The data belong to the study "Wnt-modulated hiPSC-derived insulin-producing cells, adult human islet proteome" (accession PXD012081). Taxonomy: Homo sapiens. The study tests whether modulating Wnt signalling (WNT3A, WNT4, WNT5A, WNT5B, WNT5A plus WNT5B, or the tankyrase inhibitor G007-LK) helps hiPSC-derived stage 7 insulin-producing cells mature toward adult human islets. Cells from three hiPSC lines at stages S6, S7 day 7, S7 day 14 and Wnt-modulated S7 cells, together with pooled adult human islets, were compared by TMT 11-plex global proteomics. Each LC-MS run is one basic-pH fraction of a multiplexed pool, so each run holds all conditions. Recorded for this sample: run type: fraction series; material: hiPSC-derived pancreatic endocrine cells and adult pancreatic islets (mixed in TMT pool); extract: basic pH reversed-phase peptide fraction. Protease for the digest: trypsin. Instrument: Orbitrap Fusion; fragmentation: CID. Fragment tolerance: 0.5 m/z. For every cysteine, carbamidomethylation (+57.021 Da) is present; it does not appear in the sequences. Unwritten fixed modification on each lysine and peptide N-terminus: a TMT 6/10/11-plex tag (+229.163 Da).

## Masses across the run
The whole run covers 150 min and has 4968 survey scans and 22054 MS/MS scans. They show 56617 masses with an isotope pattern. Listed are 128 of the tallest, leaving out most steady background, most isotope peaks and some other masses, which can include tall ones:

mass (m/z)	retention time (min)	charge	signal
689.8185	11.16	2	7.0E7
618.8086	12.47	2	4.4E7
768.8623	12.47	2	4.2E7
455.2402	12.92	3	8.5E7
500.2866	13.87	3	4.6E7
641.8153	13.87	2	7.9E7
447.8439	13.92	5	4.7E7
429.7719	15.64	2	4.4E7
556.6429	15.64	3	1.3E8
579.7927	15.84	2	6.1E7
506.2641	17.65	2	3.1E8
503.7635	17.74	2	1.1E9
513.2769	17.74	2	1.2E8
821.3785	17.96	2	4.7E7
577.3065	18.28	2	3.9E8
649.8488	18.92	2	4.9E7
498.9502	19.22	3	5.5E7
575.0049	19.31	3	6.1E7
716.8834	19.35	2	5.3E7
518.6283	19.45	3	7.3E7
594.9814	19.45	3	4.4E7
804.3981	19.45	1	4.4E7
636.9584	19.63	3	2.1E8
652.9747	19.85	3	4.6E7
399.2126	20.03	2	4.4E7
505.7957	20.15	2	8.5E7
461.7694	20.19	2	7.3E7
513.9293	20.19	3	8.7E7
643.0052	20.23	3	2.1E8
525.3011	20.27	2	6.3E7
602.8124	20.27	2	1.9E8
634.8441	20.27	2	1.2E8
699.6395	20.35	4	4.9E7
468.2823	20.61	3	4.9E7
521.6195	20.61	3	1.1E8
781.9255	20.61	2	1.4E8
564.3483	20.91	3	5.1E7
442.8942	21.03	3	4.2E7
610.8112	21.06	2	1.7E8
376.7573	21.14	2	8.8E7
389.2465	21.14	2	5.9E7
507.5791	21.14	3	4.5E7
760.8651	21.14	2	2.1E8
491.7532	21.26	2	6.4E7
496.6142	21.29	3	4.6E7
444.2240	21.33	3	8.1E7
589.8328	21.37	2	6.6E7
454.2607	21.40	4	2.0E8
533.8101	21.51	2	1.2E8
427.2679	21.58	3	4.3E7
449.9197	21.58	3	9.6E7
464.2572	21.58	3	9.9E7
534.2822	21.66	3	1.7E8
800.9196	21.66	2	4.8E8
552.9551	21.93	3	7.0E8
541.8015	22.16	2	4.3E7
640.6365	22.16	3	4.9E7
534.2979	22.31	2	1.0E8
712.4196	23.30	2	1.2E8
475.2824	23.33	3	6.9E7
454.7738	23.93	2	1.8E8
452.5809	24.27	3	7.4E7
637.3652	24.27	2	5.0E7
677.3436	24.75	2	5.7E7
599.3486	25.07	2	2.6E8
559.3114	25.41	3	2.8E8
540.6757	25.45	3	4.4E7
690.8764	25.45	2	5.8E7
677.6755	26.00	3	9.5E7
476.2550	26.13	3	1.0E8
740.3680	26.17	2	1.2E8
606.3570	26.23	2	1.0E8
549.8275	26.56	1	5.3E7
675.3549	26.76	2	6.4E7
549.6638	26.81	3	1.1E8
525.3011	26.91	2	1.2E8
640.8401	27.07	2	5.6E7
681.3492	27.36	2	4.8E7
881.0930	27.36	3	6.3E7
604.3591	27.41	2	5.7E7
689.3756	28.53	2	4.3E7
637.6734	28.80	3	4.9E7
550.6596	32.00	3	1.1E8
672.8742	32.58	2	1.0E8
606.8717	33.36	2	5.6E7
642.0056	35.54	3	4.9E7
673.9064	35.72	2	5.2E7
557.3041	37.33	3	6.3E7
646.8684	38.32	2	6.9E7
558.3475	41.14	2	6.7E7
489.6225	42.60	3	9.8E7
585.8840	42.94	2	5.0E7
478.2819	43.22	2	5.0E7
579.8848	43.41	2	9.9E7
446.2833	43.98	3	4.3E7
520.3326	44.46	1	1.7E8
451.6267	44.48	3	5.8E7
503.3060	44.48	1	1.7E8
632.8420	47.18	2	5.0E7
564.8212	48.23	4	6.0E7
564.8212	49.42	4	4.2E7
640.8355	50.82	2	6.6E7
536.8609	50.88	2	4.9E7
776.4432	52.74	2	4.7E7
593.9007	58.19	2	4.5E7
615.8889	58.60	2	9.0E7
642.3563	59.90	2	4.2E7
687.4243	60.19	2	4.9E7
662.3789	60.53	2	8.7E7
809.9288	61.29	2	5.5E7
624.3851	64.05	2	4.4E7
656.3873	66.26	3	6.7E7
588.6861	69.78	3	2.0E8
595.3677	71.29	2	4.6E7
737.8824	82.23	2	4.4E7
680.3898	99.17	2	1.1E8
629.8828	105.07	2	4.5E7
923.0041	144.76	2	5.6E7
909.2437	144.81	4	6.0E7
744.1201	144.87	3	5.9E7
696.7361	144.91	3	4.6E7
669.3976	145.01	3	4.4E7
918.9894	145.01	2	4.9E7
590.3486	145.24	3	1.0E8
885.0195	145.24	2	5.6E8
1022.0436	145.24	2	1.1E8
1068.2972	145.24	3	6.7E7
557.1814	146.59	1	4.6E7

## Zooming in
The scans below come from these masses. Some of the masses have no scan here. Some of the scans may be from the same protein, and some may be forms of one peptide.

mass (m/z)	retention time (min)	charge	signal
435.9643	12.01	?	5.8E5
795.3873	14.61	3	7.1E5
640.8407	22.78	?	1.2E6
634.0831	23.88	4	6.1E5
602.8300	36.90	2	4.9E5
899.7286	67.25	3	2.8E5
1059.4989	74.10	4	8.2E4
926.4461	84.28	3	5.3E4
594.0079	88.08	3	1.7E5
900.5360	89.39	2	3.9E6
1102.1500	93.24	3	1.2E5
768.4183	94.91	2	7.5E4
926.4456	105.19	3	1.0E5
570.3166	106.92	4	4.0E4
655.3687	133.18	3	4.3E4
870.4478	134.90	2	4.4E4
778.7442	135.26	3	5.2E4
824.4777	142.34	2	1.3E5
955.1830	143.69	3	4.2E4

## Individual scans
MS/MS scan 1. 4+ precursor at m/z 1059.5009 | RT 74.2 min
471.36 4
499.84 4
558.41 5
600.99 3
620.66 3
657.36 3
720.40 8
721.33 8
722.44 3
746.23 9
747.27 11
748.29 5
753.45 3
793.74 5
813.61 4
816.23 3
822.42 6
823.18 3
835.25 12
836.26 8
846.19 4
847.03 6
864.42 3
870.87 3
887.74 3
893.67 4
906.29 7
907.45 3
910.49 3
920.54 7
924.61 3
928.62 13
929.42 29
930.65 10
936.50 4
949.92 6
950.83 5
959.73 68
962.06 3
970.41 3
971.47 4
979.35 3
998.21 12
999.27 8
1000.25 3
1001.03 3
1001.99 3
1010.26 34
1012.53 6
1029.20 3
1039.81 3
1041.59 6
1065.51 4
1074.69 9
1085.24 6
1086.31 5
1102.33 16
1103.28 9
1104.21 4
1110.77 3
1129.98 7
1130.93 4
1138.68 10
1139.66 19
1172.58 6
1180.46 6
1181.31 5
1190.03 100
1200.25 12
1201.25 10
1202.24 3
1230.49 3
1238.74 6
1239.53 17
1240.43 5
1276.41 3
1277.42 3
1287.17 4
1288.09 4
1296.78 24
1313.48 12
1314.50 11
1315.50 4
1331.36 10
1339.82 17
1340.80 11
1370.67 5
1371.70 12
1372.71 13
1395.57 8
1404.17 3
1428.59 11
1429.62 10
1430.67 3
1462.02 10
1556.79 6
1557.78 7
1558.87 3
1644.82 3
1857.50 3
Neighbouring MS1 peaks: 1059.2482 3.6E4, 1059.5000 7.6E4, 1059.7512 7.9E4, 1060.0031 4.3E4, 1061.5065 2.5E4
Best hit: QISYNYSDLDQSNVTEETPEGEEHHPVADTENK with an M+1 precursor - good
Source protein: SERPINE1 mRNA-binding protein 1 (SERBP1, Q8NC51)
Peak labels: 720.40 y4+, 906.29 y6+, 1102.33 y8+, 1239.53 y9+, 959.73 y15++, 1010.26 y16++, 1074.69 y17++, 1138.68 y18++, 1190.03 y19++, 1339.82 y22++, 721.33 b4+, 998.21 b6+, 1313.48 b9+, 1428.59 b10+, 835.25 y5+ or b5+, 722.44 b4+ iso1, 907.45 y6+ iso1, 999.27 b6+ iso1, 1103.28 y8+ iso1, 1240.43 y9+ iso1, 1314.50 b9+ iso1

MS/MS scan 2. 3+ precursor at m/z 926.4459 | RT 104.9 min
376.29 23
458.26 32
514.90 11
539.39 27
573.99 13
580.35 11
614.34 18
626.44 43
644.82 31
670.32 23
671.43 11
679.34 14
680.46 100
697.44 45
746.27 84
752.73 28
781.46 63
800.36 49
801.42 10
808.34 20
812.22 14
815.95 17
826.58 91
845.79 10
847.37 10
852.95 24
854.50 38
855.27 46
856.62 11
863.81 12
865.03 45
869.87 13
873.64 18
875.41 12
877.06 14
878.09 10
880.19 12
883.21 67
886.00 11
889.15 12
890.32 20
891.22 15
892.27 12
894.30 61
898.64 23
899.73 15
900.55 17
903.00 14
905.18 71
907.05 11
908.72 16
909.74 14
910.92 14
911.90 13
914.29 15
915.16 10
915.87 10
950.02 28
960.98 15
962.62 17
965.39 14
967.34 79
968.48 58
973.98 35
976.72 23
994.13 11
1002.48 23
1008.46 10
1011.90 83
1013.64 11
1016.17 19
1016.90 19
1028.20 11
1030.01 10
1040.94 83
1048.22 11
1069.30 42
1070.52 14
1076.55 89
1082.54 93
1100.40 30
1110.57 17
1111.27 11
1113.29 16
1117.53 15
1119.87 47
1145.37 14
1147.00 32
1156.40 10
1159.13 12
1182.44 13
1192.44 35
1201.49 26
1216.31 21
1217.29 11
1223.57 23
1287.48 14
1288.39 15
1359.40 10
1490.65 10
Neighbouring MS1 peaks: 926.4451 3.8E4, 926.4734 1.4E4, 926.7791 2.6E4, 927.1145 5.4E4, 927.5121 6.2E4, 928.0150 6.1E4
Best hit: ASSHSTDLMEAMAM[+15.9949]GSVEASYK - good
Source protein: Isoform M1 of Pyruvate kinase PKM (PKM, P14618-2)
Peak labels: 376.29 y1+, 539.39 y2+, 626.44 y3+, 697.44 y4+, 826.58 y5+, 1287.48 y10+, 875.41 y14++, 800.36 b6+, 458.26 b7++, 514.90 b8++, 580.35 b9++, 680.46 b11++, 1490.65 b12+, 746.27 b12++, 781.46 b13++, 855.27 b14++, 883.21 b15++, 976.72 b17++, 1040.94 b18++, 1076.55 b19++, 1119.87 b20++, 1201.49 b21++, 644.82 b10++ or y10++, 801.42 b6+ iso1

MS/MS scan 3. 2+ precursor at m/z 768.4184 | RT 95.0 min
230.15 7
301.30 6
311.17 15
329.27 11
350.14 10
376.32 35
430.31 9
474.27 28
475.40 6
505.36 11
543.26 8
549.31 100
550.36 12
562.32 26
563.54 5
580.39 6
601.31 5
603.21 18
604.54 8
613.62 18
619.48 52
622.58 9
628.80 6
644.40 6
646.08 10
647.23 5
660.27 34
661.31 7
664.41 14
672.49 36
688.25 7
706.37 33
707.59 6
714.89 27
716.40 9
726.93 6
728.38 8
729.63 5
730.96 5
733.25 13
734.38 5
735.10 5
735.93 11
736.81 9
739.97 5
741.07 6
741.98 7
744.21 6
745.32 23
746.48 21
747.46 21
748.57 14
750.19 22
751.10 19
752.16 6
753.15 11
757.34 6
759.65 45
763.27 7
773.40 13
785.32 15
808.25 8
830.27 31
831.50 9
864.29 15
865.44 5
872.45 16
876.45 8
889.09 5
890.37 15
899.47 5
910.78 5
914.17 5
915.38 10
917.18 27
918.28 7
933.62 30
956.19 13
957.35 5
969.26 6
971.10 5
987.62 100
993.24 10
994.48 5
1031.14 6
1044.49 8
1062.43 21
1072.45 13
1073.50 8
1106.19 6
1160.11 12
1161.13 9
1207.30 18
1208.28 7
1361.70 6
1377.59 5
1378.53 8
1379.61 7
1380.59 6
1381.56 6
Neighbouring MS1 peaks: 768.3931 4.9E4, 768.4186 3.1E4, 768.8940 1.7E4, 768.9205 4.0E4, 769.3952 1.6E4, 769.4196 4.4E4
Best hit: VTLELSN[+0.9840]GSMVR - firm
Source protein: Anaphase-promoting complex subunit 1 (ANAPC1, Q9H1A4)
Peak labels: 549.31 y5+, 664.41 y6+, 376.32 y7++, 864.29 y8+, 993.24 y9+, 1207.30 y11+, 329.27 b1+, 430.31 b2+, 543.26 b3+, 672.49 b4+, 785.32 b5+, 872.45 b6+, 987.62 b7+, 1044.49 b8+, 1361.70 b11+, 474.27 y4-H2O+, 733.25 y7-H2O+, 301.30 a1+, 644.40 a4+, 757.34 a5+, 759.65 prec-H2O++, 475.40 y4-H2O+ iso1, 550.36 y5+ iso1, 865.44 y8+ iso1, 1208.28 y11+ iso1

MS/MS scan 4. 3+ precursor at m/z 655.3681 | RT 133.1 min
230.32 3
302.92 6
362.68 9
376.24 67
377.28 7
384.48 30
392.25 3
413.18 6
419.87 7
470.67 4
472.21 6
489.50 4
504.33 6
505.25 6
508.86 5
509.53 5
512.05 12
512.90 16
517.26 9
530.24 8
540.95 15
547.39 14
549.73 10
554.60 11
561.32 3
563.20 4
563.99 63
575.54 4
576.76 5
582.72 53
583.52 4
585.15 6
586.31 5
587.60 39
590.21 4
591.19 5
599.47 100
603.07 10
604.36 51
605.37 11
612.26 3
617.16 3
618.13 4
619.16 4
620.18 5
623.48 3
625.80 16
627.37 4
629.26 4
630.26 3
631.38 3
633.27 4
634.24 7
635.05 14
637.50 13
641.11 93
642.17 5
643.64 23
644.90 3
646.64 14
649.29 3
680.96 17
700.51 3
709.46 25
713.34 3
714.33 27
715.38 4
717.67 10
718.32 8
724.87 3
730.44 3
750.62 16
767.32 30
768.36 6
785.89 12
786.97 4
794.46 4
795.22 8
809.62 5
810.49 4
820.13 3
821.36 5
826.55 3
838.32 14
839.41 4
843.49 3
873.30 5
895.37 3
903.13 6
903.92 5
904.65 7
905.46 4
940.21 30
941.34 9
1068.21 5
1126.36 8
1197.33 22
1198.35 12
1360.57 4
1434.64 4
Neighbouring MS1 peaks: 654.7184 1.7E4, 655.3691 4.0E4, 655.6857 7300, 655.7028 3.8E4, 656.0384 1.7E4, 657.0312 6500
Best hit: M[+15.9949]ARSFHRTQDLK - firm
Source protein: Ribosome biogenesis protein BMS1 homolog (BMS1, Q14692)
Peak labels: 376.24 y1+, 489.50 y2+, 563.99 y7++, 637.50 y8++, 794.46 y11++, 838.32 b5+, 714.33 y4-H2O+, 821.36 b5-NH3+, 530.24 y11+++ or b11+++, 604.36 y3+ or b3+, 680.96 y9++ or b9++, 839.41 b5+ iso1

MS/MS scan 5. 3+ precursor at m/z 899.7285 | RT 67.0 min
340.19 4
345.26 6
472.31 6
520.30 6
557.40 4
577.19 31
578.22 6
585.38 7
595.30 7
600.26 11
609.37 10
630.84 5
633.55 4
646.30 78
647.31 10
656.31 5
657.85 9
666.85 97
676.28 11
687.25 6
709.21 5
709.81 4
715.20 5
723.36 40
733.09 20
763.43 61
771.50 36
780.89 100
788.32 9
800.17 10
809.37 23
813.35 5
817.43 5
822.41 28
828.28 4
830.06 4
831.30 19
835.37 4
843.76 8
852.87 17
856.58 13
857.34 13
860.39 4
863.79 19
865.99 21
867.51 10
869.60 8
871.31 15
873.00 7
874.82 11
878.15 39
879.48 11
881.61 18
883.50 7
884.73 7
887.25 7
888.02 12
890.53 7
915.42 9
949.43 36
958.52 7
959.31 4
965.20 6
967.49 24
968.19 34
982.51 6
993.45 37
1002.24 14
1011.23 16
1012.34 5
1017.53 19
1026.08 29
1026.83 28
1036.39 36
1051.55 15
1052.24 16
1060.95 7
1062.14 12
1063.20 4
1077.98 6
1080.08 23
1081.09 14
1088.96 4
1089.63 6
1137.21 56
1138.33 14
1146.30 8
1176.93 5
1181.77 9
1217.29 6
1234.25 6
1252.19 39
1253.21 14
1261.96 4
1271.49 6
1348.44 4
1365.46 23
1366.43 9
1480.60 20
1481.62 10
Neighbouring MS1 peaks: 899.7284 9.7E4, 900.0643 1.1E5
Best hit: DWDSPYSHDLDTSADSVGNACR - firm
Source protein: 5'-3' exonuclease PLD3 (PLD3, Q8IV08)
Peak labels: 520.30 y4+, 577.19 y5+, 676.28 y6+, 763.43 y7+, 878.15 y8+, 949.43 y9+, 1036.39 y10+, 1137.21 y11+, 1365.46 y13+, 1480.60 y14+, 809.37 y15++, 852.87 y16++, 1176.93 y21++, 345.26 b1+, 646.30 b3+, 733.09 b4+, 993.45 b6+, 609.37 b8++, 666.85 b9++, 780.89 b11++, 831.30 b12++, 874.82 b13++, 968.19 b15++, 1011.23 b16++, 1060.95 b17++, 1089.63 b18++, 1181.77 b20++, 1261.96 b21++, 860.39 y8-H2O+, 1017.53 y19-H2O++, 715.20 b4-H2O+, 822.41 b12-H2O++, 865.99 b13-H2O++, 723.36 b10++ or y20+++, 578.22 y5+ iso1, 647.31 b3+ iso1, 1138.33 y11+ iso1, 1366.43 y13+ iso1, 1481.62 y14+ iso1

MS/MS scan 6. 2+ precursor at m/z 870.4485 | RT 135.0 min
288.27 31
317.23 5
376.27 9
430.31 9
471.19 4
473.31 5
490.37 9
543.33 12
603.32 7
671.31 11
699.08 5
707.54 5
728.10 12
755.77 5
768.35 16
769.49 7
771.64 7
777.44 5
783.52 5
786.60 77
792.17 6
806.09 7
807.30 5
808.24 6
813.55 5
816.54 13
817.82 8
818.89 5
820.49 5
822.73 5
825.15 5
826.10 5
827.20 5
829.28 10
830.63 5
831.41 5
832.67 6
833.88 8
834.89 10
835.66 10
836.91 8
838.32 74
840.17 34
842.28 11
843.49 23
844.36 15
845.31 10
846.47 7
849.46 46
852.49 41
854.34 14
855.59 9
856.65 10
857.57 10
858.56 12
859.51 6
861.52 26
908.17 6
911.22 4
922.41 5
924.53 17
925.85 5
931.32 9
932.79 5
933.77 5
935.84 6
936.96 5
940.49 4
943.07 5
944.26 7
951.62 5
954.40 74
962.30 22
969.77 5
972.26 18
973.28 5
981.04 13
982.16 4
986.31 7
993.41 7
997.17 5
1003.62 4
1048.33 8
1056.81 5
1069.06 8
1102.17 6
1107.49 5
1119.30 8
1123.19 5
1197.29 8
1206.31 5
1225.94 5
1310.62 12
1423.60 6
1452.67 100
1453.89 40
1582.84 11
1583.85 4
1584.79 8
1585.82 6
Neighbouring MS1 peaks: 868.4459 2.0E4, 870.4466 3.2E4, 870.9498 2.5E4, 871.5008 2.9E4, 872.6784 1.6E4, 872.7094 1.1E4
Best hit: SLLQDGEFSMDLR - firm
Source protein: Profilin-1 (PFN1, P07737)
Peak labels: 288.27 y2+, 768.35 y6+, 954.40 y8+, 1310.62 y11+, 1423.60 y12+, 317.23 b1+, 430.31 b2+, 543.33 b3+, 671.31 b4+, 786.60 b5+, 843.49 b6+, 1452.67 b11+, 603.32 y5-H2O+, 861.52 prec-H2O++, 844.36 b6+ iso1

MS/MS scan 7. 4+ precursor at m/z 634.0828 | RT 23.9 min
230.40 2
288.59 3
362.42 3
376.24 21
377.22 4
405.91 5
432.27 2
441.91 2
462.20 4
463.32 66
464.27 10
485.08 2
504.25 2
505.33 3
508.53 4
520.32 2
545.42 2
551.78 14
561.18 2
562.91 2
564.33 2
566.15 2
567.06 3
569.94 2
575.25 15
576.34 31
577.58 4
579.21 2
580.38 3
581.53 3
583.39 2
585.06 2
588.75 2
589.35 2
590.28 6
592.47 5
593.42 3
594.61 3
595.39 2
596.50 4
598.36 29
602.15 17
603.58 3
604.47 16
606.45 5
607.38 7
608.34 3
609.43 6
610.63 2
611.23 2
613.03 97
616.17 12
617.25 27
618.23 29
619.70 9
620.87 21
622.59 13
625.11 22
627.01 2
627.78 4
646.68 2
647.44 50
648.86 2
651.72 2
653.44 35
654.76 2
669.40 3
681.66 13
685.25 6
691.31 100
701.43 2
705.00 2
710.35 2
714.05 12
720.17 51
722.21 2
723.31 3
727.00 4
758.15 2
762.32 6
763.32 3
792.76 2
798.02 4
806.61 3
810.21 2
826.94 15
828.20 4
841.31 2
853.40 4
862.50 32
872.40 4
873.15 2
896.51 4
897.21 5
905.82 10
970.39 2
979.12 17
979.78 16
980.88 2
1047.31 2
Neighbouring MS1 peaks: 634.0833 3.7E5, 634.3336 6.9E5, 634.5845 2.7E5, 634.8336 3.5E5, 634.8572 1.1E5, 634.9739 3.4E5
Best hit: RLVHQNSASDDAEASM[+15.9949]ISK - firm
Source protein: Cullin-1 (CUL1, Q13616)
Peak labels: 376.24 y1+, 463.32 y2+, 576.34 y3+, 723.31 y4+, 598.36 b3+, 669.40 b10++, 551.78 b13+++, 862.50 b14++, 905.82 b15++, 604.47 b15+++, 979.78 b16++, 653.44 b16+++, 691.31 b17+++, 720.17 b18+++, 580.38 b3-H2O+, 647.44 y10-H2O++ or b16-H2O+++, 826.94 b13++ or y14-H2O++, 377.22 y1+ iso1, 464.27 y2+ iso1

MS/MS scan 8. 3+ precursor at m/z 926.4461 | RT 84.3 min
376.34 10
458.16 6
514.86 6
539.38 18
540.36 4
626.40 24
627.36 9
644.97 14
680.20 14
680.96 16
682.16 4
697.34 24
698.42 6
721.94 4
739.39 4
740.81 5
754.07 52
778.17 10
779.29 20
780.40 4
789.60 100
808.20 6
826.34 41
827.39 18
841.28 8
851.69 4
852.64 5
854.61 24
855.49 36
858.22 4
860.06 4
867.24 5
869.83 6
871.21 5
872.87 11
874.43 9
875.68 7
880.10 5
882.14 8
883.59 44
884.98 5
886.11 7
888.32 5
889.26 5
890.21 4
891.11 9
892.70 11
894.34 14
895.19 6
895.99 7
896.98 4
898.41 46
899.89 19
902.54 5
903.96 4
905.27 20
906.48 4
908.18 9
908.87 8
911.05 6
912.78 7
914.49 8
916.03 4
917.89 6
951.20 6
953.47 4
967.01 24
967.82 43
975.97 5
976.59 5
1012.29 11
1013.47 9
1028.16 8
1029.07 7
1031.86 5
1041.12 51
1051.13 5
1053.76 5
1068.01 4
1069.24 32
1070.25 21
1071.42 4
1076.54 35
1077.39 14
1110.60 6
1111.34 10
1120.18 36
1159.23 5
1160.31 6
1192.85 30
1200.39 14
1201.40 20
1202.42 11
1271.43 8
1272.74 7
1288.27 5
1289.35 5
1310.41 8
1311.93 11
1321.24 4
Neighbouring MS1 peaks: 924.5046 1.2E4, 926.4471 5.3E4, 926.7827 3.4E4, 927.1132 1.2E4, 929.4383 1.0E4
Same precursor as scan 2, but 21 min earlier. A modification may sit on another residue here, which would move the fragments between the two sites. Shared peaks include that scan's b19++, b20++, b21++, y1+, y2+, y3+, y4+ and y5+.
Best hit: ASSHSTDLMEAM[+15.9949]AMGSVEASYK - firm
Source protein: Isoform M1 of Pyruvate kinase PKM (PKM, P14618-2)
Peak labels: 376.34 y1+, 539.38 y2+, 626.40 y3+, 697.34 y4+, 826.34 y5+, 1012.29 y7+, 1069.24 y8+, 1200.39 y9+, 644.97 b10++, 754.07 b12++, 789.60 b13++, 883.59 b15++, 1041.12 b18++, 1076.54 b19++, 1120.18 b20++, 1201.40 b21++, 874.43 b15-H2O++, 680.20 b11++ or y4-NH3+, 540.36 y2+ iso1, 627.36 y3+ iso1, 698.42 y4+ iso1, 827.39 y5+ iso1, 1013.47 y7+ iso1, 1070.25 y8+ iso1

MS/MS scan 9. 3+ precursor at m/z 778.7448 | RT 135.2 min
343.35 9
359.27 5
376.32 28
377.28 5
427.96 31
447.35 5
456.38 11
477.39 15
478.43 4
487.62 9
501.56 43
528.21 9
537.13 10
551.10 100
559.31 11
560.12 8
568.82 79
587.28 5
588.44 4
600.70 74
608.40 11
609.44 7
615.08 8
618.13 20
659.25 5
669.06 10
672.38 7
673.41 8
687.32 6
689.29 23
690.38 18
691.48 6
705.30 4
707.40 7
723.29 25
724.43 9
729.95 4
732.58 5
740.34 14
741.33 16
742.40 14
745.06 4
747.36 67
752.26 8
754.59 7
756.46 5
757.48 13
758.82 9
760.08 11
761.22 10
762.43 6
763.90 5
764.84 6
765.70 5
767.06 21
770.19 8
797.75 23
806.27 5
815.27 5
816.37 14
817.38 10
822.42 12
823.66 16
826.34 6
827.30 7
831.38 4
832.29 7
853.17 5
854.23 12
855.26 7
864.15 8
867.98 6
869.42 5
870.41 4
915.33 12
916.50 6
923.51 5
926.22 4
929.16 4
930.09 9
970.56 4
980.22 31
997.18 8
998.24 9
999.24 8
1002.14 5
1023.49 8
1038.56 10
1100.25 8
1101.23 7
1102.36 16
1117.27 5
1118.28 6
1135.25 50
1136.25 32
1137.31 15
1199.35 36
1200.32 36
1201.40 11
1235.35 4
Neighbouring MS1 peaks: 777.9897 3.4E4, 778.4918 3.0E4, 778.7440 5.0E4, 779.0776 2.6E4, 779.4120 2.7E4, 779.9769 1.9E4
Best hit: EPPPGM[+15.9949]FVVPDTVDMTK - firm
Source protein: Ubiquitin-conjugating enzyme E2 Z (UBE2Z, Q9H832)
Peak labels: 376.32 y1+, 477.39 y2+, 608.40 y3+, 723.29 y4+, 822.42 y5+, 923.51 y6+, 1038.56 y7+, 1135.25 y8+, 618.13 y9++, 741.33 y11++, 707.40 b5+, 854.23 b6+, 551.10 b8++, 1199.35 b9+, 600.70 b9++, 980.22 b16++, 705.30 y4-H2O+, 559.31 y8-H2O++, 689.29 b5-H2O+, 427.96 a2+ or b6++, 377.28 y1+ iso1, 478.43 y2+ iso1, 724.43 y4+ iso1, 855.26 b6+ iso1, 1136.25 y8+ iso1

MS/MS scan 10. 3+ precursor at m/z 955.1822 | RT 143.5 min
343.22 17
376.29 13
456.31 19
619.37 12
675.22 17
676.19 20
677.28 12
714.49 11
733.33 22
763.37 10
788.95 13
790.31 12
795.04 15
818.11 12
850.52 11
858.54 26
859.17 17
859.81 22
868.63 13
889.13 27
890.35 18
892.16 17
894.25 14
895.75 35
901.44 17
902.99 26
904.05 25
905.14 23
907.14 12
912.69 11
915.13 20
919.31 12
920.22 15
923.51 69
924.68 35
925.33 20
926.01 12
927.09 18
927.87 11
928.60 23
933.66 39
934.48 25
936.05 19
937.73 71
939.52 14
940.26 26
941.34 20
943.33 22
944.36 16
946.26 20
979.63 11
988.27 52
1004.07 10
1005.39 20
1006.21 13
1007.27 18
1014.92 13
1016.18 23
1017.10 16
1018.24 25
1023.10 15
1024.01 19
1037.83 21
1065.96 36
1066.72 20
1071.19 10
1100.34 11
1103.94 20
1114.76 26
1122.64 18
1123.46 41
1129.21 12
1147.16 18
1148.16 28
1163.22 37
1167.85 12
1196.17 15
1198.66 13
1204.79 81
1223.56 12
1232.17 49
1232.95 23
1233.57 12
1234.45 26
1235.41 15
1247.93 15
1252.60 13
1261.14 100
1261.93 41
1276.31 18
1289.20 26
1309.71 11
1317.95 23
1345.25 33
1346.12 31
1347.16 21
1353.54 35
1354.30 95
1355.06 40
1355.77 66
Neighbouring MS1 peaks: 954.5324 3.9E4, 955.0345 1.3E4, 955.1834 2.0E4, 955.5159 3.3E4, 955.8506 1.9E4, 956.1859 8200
Best hit: ILYNGPEITKEEEACQELLR - firm
Source protein: Probable E3 ubiquitin-protein ligase HECTD4 (HECTD4, Q9Y4D8)
Peak labels: 1037.83 y15++, 1065.96 y16++, 1123.46 y17++, 1204.79 y18++, 1261.14 y19++, 343.22 b1+, 456.31 b2+, 619.37 b3+, 733.33 b4+, 923.51 b12++, 988.27 b13++, 1167.85 b16++, 1232.17 b17++, 1345.25 b19++, 859.17 b11++ or y12-H2O++

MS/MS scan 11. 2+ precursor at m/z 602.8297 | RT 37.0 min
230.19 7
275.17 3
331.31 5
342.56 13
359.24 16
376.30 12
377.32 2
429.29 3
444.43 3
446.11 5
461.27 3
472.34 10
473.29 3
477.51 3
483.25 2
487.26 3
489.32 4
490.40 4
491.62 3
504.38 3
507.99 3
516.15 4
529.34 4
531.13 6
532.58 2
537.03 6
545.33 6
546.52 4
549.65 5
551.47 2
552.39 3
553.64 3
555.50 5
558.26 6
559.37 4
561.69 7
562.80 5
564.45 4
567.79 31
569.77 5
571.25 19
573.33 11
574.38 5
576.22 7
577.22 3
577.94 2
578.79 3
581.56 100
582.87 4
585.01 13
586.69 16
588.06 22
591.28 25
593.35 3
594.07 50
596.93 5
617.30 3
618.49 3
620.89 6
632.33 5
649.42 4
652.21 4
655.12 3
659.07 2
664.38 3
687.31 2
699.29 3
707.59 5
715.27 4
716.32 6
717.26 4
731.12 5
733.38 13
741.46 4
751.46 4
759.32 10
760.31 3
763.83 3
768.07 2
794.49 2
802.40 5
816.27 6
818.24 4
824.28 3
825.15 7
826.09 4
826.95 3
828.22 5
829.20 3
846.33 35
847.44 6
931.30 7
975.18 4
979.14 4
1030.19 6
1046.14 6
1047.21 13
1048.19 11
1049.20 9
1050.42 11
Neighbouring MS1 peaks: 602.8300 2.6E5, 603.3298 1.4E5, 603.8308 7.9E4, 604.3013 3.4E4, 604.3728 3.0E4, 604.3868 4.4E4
Best hit: EITWSPSR - firm
Source protein: Probable E3 ubiquitin-protein ligase HECTD4 (HECTD4, Q9Y4D8)
Peak labels: 632.33 y5+, 733.38 y6+, 846.33 y7+, 472.34 b2+, 573.33 b3+, 759.32 b4+, 716.32 y6-NH3+, 741.46 b4-H2O+, 331.31 a1+, 545.33 a3+, 359.24 y3+ or b1+, 594.07 prec-H2O++, 473.29 b2+ iso1, 574.38 b3+ iso1, 717.26 y6-NH3+ iso1, 760.31 b4+ iso1, 847.44 y7+ iso1

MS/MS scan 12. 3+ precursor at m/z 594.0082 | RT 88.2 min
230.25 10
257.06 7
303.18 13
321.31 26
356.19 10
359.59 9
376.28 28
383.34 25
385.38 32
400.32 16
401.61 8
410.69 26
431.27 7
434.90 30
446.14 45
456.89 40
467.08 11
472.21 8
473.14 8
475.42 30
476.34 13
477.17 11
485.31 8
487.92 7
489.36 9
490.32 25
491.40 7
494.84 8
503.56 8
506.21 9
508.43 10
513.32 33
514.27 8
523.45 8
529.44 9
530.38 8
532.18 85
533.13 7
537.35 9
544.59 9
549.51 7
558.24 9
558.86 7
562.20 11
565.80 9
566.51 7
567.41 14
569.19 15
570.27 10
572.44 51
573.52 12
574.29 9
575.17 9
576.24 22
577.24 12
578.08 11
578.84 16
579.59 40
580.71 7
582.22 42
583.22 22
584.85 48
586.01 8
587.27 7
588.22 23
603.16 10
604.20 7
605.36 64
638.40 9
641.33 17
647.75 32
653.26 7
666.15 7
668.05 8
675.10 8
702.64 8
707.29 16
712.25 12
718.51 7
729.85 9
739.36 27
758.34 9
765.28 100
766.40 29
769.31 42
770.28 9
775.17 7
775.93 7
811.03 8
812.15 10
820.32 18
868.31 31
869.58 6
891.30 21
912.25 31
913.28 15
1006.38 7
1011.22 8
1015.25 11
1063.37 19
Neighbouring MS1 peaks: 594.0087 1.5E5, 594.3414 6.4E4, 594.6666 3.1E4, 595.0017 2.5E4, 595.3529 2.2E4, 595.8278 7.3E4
Best hit: GIIQQVFPVHEQR - firm
Source protein: Anoctamin-8 (ANO8, Q9HCE9)
Peak labels: 303.18 y2+, 569.19 y4+, 668.05 y5+, 765.28 y6+, 383.34 y6++, 912.25 y7+, 456.89 y7++, 1011.22 y8+, 506.21 y8++, 400.32 b2+, 513.32 b3+, 641.33 b4+, 769.31 b5+, 868.31 b6+, 434.90 b6++, 508.43 b7++, 675.10 b10++, 739.36 b11++, 485.31 a3+, 514.27 b3+ iso1, 766.40 y6+ iso1, 770.28 b5+ iso1, 913.28 y7+ iso1

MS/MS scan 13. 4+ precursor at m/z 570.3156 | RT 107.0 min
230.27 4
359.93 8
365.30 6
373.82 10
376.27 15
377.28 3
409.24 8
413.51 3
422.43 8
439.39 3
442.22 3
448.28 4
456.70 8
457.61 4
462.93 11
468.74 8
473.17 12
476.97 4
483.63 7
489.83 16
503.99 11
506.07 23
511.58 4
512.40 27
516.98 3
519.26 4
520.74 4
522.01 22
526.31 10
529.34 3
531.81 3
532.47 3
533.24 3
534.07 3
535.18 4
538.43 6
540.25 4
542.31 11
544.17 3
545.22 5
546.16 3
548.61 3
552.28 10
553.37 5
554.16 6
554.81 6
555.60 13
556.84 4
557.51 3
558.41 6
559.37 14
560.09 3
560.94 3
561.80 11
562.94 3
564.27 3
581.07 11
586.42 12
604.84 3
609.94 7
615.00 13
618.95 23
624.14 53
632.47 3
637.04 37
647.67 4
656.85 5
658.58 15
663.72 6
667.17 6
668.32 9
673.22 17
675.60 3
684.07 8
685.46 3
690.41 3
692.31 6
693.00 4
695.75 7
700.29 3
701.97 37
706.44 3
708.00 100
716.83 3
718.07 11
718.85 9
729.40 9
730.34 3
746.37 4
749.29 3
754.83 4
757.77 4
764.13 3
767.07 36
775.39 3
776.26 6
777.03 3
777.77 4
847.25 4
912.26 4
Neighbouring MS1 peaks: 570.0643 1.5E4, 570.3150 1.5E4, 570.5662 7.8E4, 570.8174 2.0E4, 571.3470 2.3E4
Best hit: RVFNPYTEFKEFSR - firm
Source protein: EF-hand domain-containing protein D2 (EFHD2, Q96C19)
Peak labels: 409.24 y3+, 522.01 y6++, 586.42 y7++, 637.04 y8++, 767.07 y10++, 632.47 b3+, 746.37 b4+, 373.82 b4++, 503.99 b6++, 618.95 b8++, 624.14 b11+++, 673.22 b12+++, 701.97 b13+++, 729.40 b4-NH3+, 730.34 b4-NH3+ iso1

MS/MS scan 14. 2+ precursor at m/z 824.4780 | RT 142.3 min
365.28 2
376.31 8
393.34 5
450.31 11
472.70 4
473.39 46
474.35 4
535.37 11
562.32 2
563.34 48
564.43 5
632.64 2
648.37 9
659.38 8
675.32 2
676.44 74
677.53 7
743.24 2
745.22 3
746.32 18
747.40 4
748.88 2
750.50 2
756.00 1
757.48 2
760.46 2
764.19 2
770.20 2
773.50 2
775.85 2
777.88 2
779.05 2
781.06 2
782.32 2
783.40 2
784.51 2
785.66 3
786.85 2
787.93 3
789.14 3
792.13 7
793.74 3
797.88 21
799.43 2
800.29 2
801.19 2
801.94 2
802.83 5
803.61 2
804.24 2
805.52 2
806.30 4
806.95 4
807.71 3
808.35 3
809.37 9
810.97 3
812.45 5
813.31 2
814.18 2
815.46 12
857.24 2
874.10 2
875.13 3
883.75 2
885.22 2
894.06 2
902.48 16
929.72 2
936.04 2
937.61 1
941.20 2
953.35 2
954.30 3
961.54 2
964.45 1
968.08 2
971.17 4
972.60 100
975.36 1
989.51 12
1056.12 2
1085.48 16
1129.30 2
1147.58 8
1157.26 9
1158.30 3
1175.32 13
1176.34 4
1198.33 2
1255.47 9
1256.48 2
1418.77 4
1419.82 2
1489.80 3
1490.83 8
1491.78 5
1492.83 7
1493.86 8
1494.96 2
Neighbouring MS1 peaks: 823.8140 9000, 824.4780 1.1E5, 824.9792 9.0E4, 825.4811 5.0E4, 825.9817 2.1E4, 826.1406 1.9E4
Best hit: YGLLPESWPK - firm
Source protein: Zinc finger and BTB domain-containing protein 10 (ZBTB10, Q96DT7)
Peak labels: 376.31 y1+, 473.39 y2+, 659.38 y3+, 746.32 y4+, 972.60 y6+, 1085.48 y7+, 1255.47 y9+, 393.34 b1+, 450.31 b2+, 563.34 b3+, 676.44 b4+, 902.48 b6+, 989.51 b7+, 1175.32 b8+, 535.37 a3+, 648.37 a4+, 1147.58 a8+, 815.46 prec-H2O++, 474.35 y2+ iso1, 564.43 b3+ iso1, 677.53 b4+ iso1, 747.40 y4+ iso1, 1176.34 b8+ iso1, 1256.48 y9+ iso1

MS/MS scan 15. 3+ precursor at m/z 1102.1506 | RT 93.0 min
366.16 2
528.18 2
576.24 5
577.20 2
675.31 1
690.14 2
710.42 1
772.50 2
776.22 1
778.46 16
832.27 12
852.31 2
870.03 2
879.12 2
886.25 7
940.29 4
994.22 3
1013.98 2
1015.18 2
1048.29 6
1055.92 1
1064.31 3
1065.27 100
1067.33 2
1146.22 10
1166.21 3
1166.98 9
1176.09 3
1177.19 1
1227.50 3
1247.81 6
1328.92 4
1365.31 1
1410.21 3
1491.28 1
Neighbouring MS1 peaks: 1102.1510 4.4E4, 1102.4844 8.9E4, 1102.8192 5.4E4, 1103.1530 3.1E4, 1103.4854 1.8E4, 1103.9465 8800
Best hit: none found

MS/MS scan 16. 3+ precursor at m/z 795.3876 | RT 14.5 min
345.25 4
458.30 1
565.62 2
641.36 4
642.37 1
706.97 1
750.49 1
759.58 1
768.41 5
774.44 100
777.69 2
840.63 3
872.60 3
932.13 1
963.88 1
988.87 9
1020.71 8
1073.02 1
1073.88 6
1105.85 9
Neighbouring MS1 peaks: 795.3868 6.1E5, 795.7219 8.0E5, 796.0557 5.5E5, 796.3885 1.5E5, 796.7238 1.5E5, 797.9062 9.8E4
Best hit: DPAQPM[+15.9949]SPGEATQSGARPADR - good
Source protein: Myb-binding protein 1A (MYBBP1A, Q9BQG0)
Peak labels: 458.30 y4+, 565.62 y11++, 872.60 y17++, 1020.71 y20++, 345.25 b1+, 641.36 b4+, 1105.85 b20++, 642.37 b4+ iso1

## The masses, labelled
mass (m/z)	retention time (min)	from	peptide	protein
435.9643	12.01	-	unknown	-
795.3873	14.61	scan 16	DPAQPM[+15.9949]SPGEATQSGARPADR	MYBBP1A
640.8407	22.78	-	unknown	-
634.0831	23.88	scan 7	RLVHQNSASDDAEASM[+15.9949]ISK	CUL1
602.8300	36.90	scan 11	EITWSPSR	HECTD4
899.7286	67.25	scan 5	DWDSPYSHDLDTSADSVGNACR	PLD3
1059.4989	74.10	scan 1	QISYNYSDLDQSNVTEETPEGEEHHPVADTENK with an M+1 precursor	SERBP1
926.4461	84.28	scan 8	ASSHSTDLMEAM[+15.9949]AMGSVEASYK	PKM
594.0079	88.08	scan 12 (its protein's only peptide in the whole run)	GIIQQVFPVHEQR	ANO8 (rests on one peptide)
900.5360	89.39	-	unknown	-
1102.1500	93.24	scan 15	unknown	-
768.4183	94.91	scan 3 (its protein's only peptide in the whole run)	VTLELSN[+0.9840]GSMVR	ANAPC1 (rests on one peptide)
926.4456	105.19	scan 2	ASSHSTDLMEAMAM[+15.9949]GSVEASYK	PKM
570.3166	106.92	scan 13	RVFNPYTEFKEFSR	EFHD2
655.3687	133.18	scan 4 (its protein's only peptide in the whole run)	M[+15.9949]ARSFHRTQDLK	BMS1 (rests on one peptide)
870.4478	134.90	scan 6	SLLQDGEFSMDLR	PFN1
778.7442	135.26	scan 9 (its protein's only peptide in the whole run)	EPPPGM[+15.9949]FVVPDTVDMTK	UBE2Z (rests on one peptide)
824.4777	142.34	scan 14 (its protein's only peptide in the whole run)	YGLLPESWPK	ZBTB10 (rests on one peptide)
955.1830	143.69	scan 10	ILYNGPEITKEEEACQELLR	HECTD4

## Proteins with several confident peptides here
- Scans 10 and 11: 2 peptides of Probable E3 ubiquitin-protein ligase HECTD4 (HECTD4, Q9Y4D8). These scans cover residues 792-811 and 1939-1946 of its 3996 residues.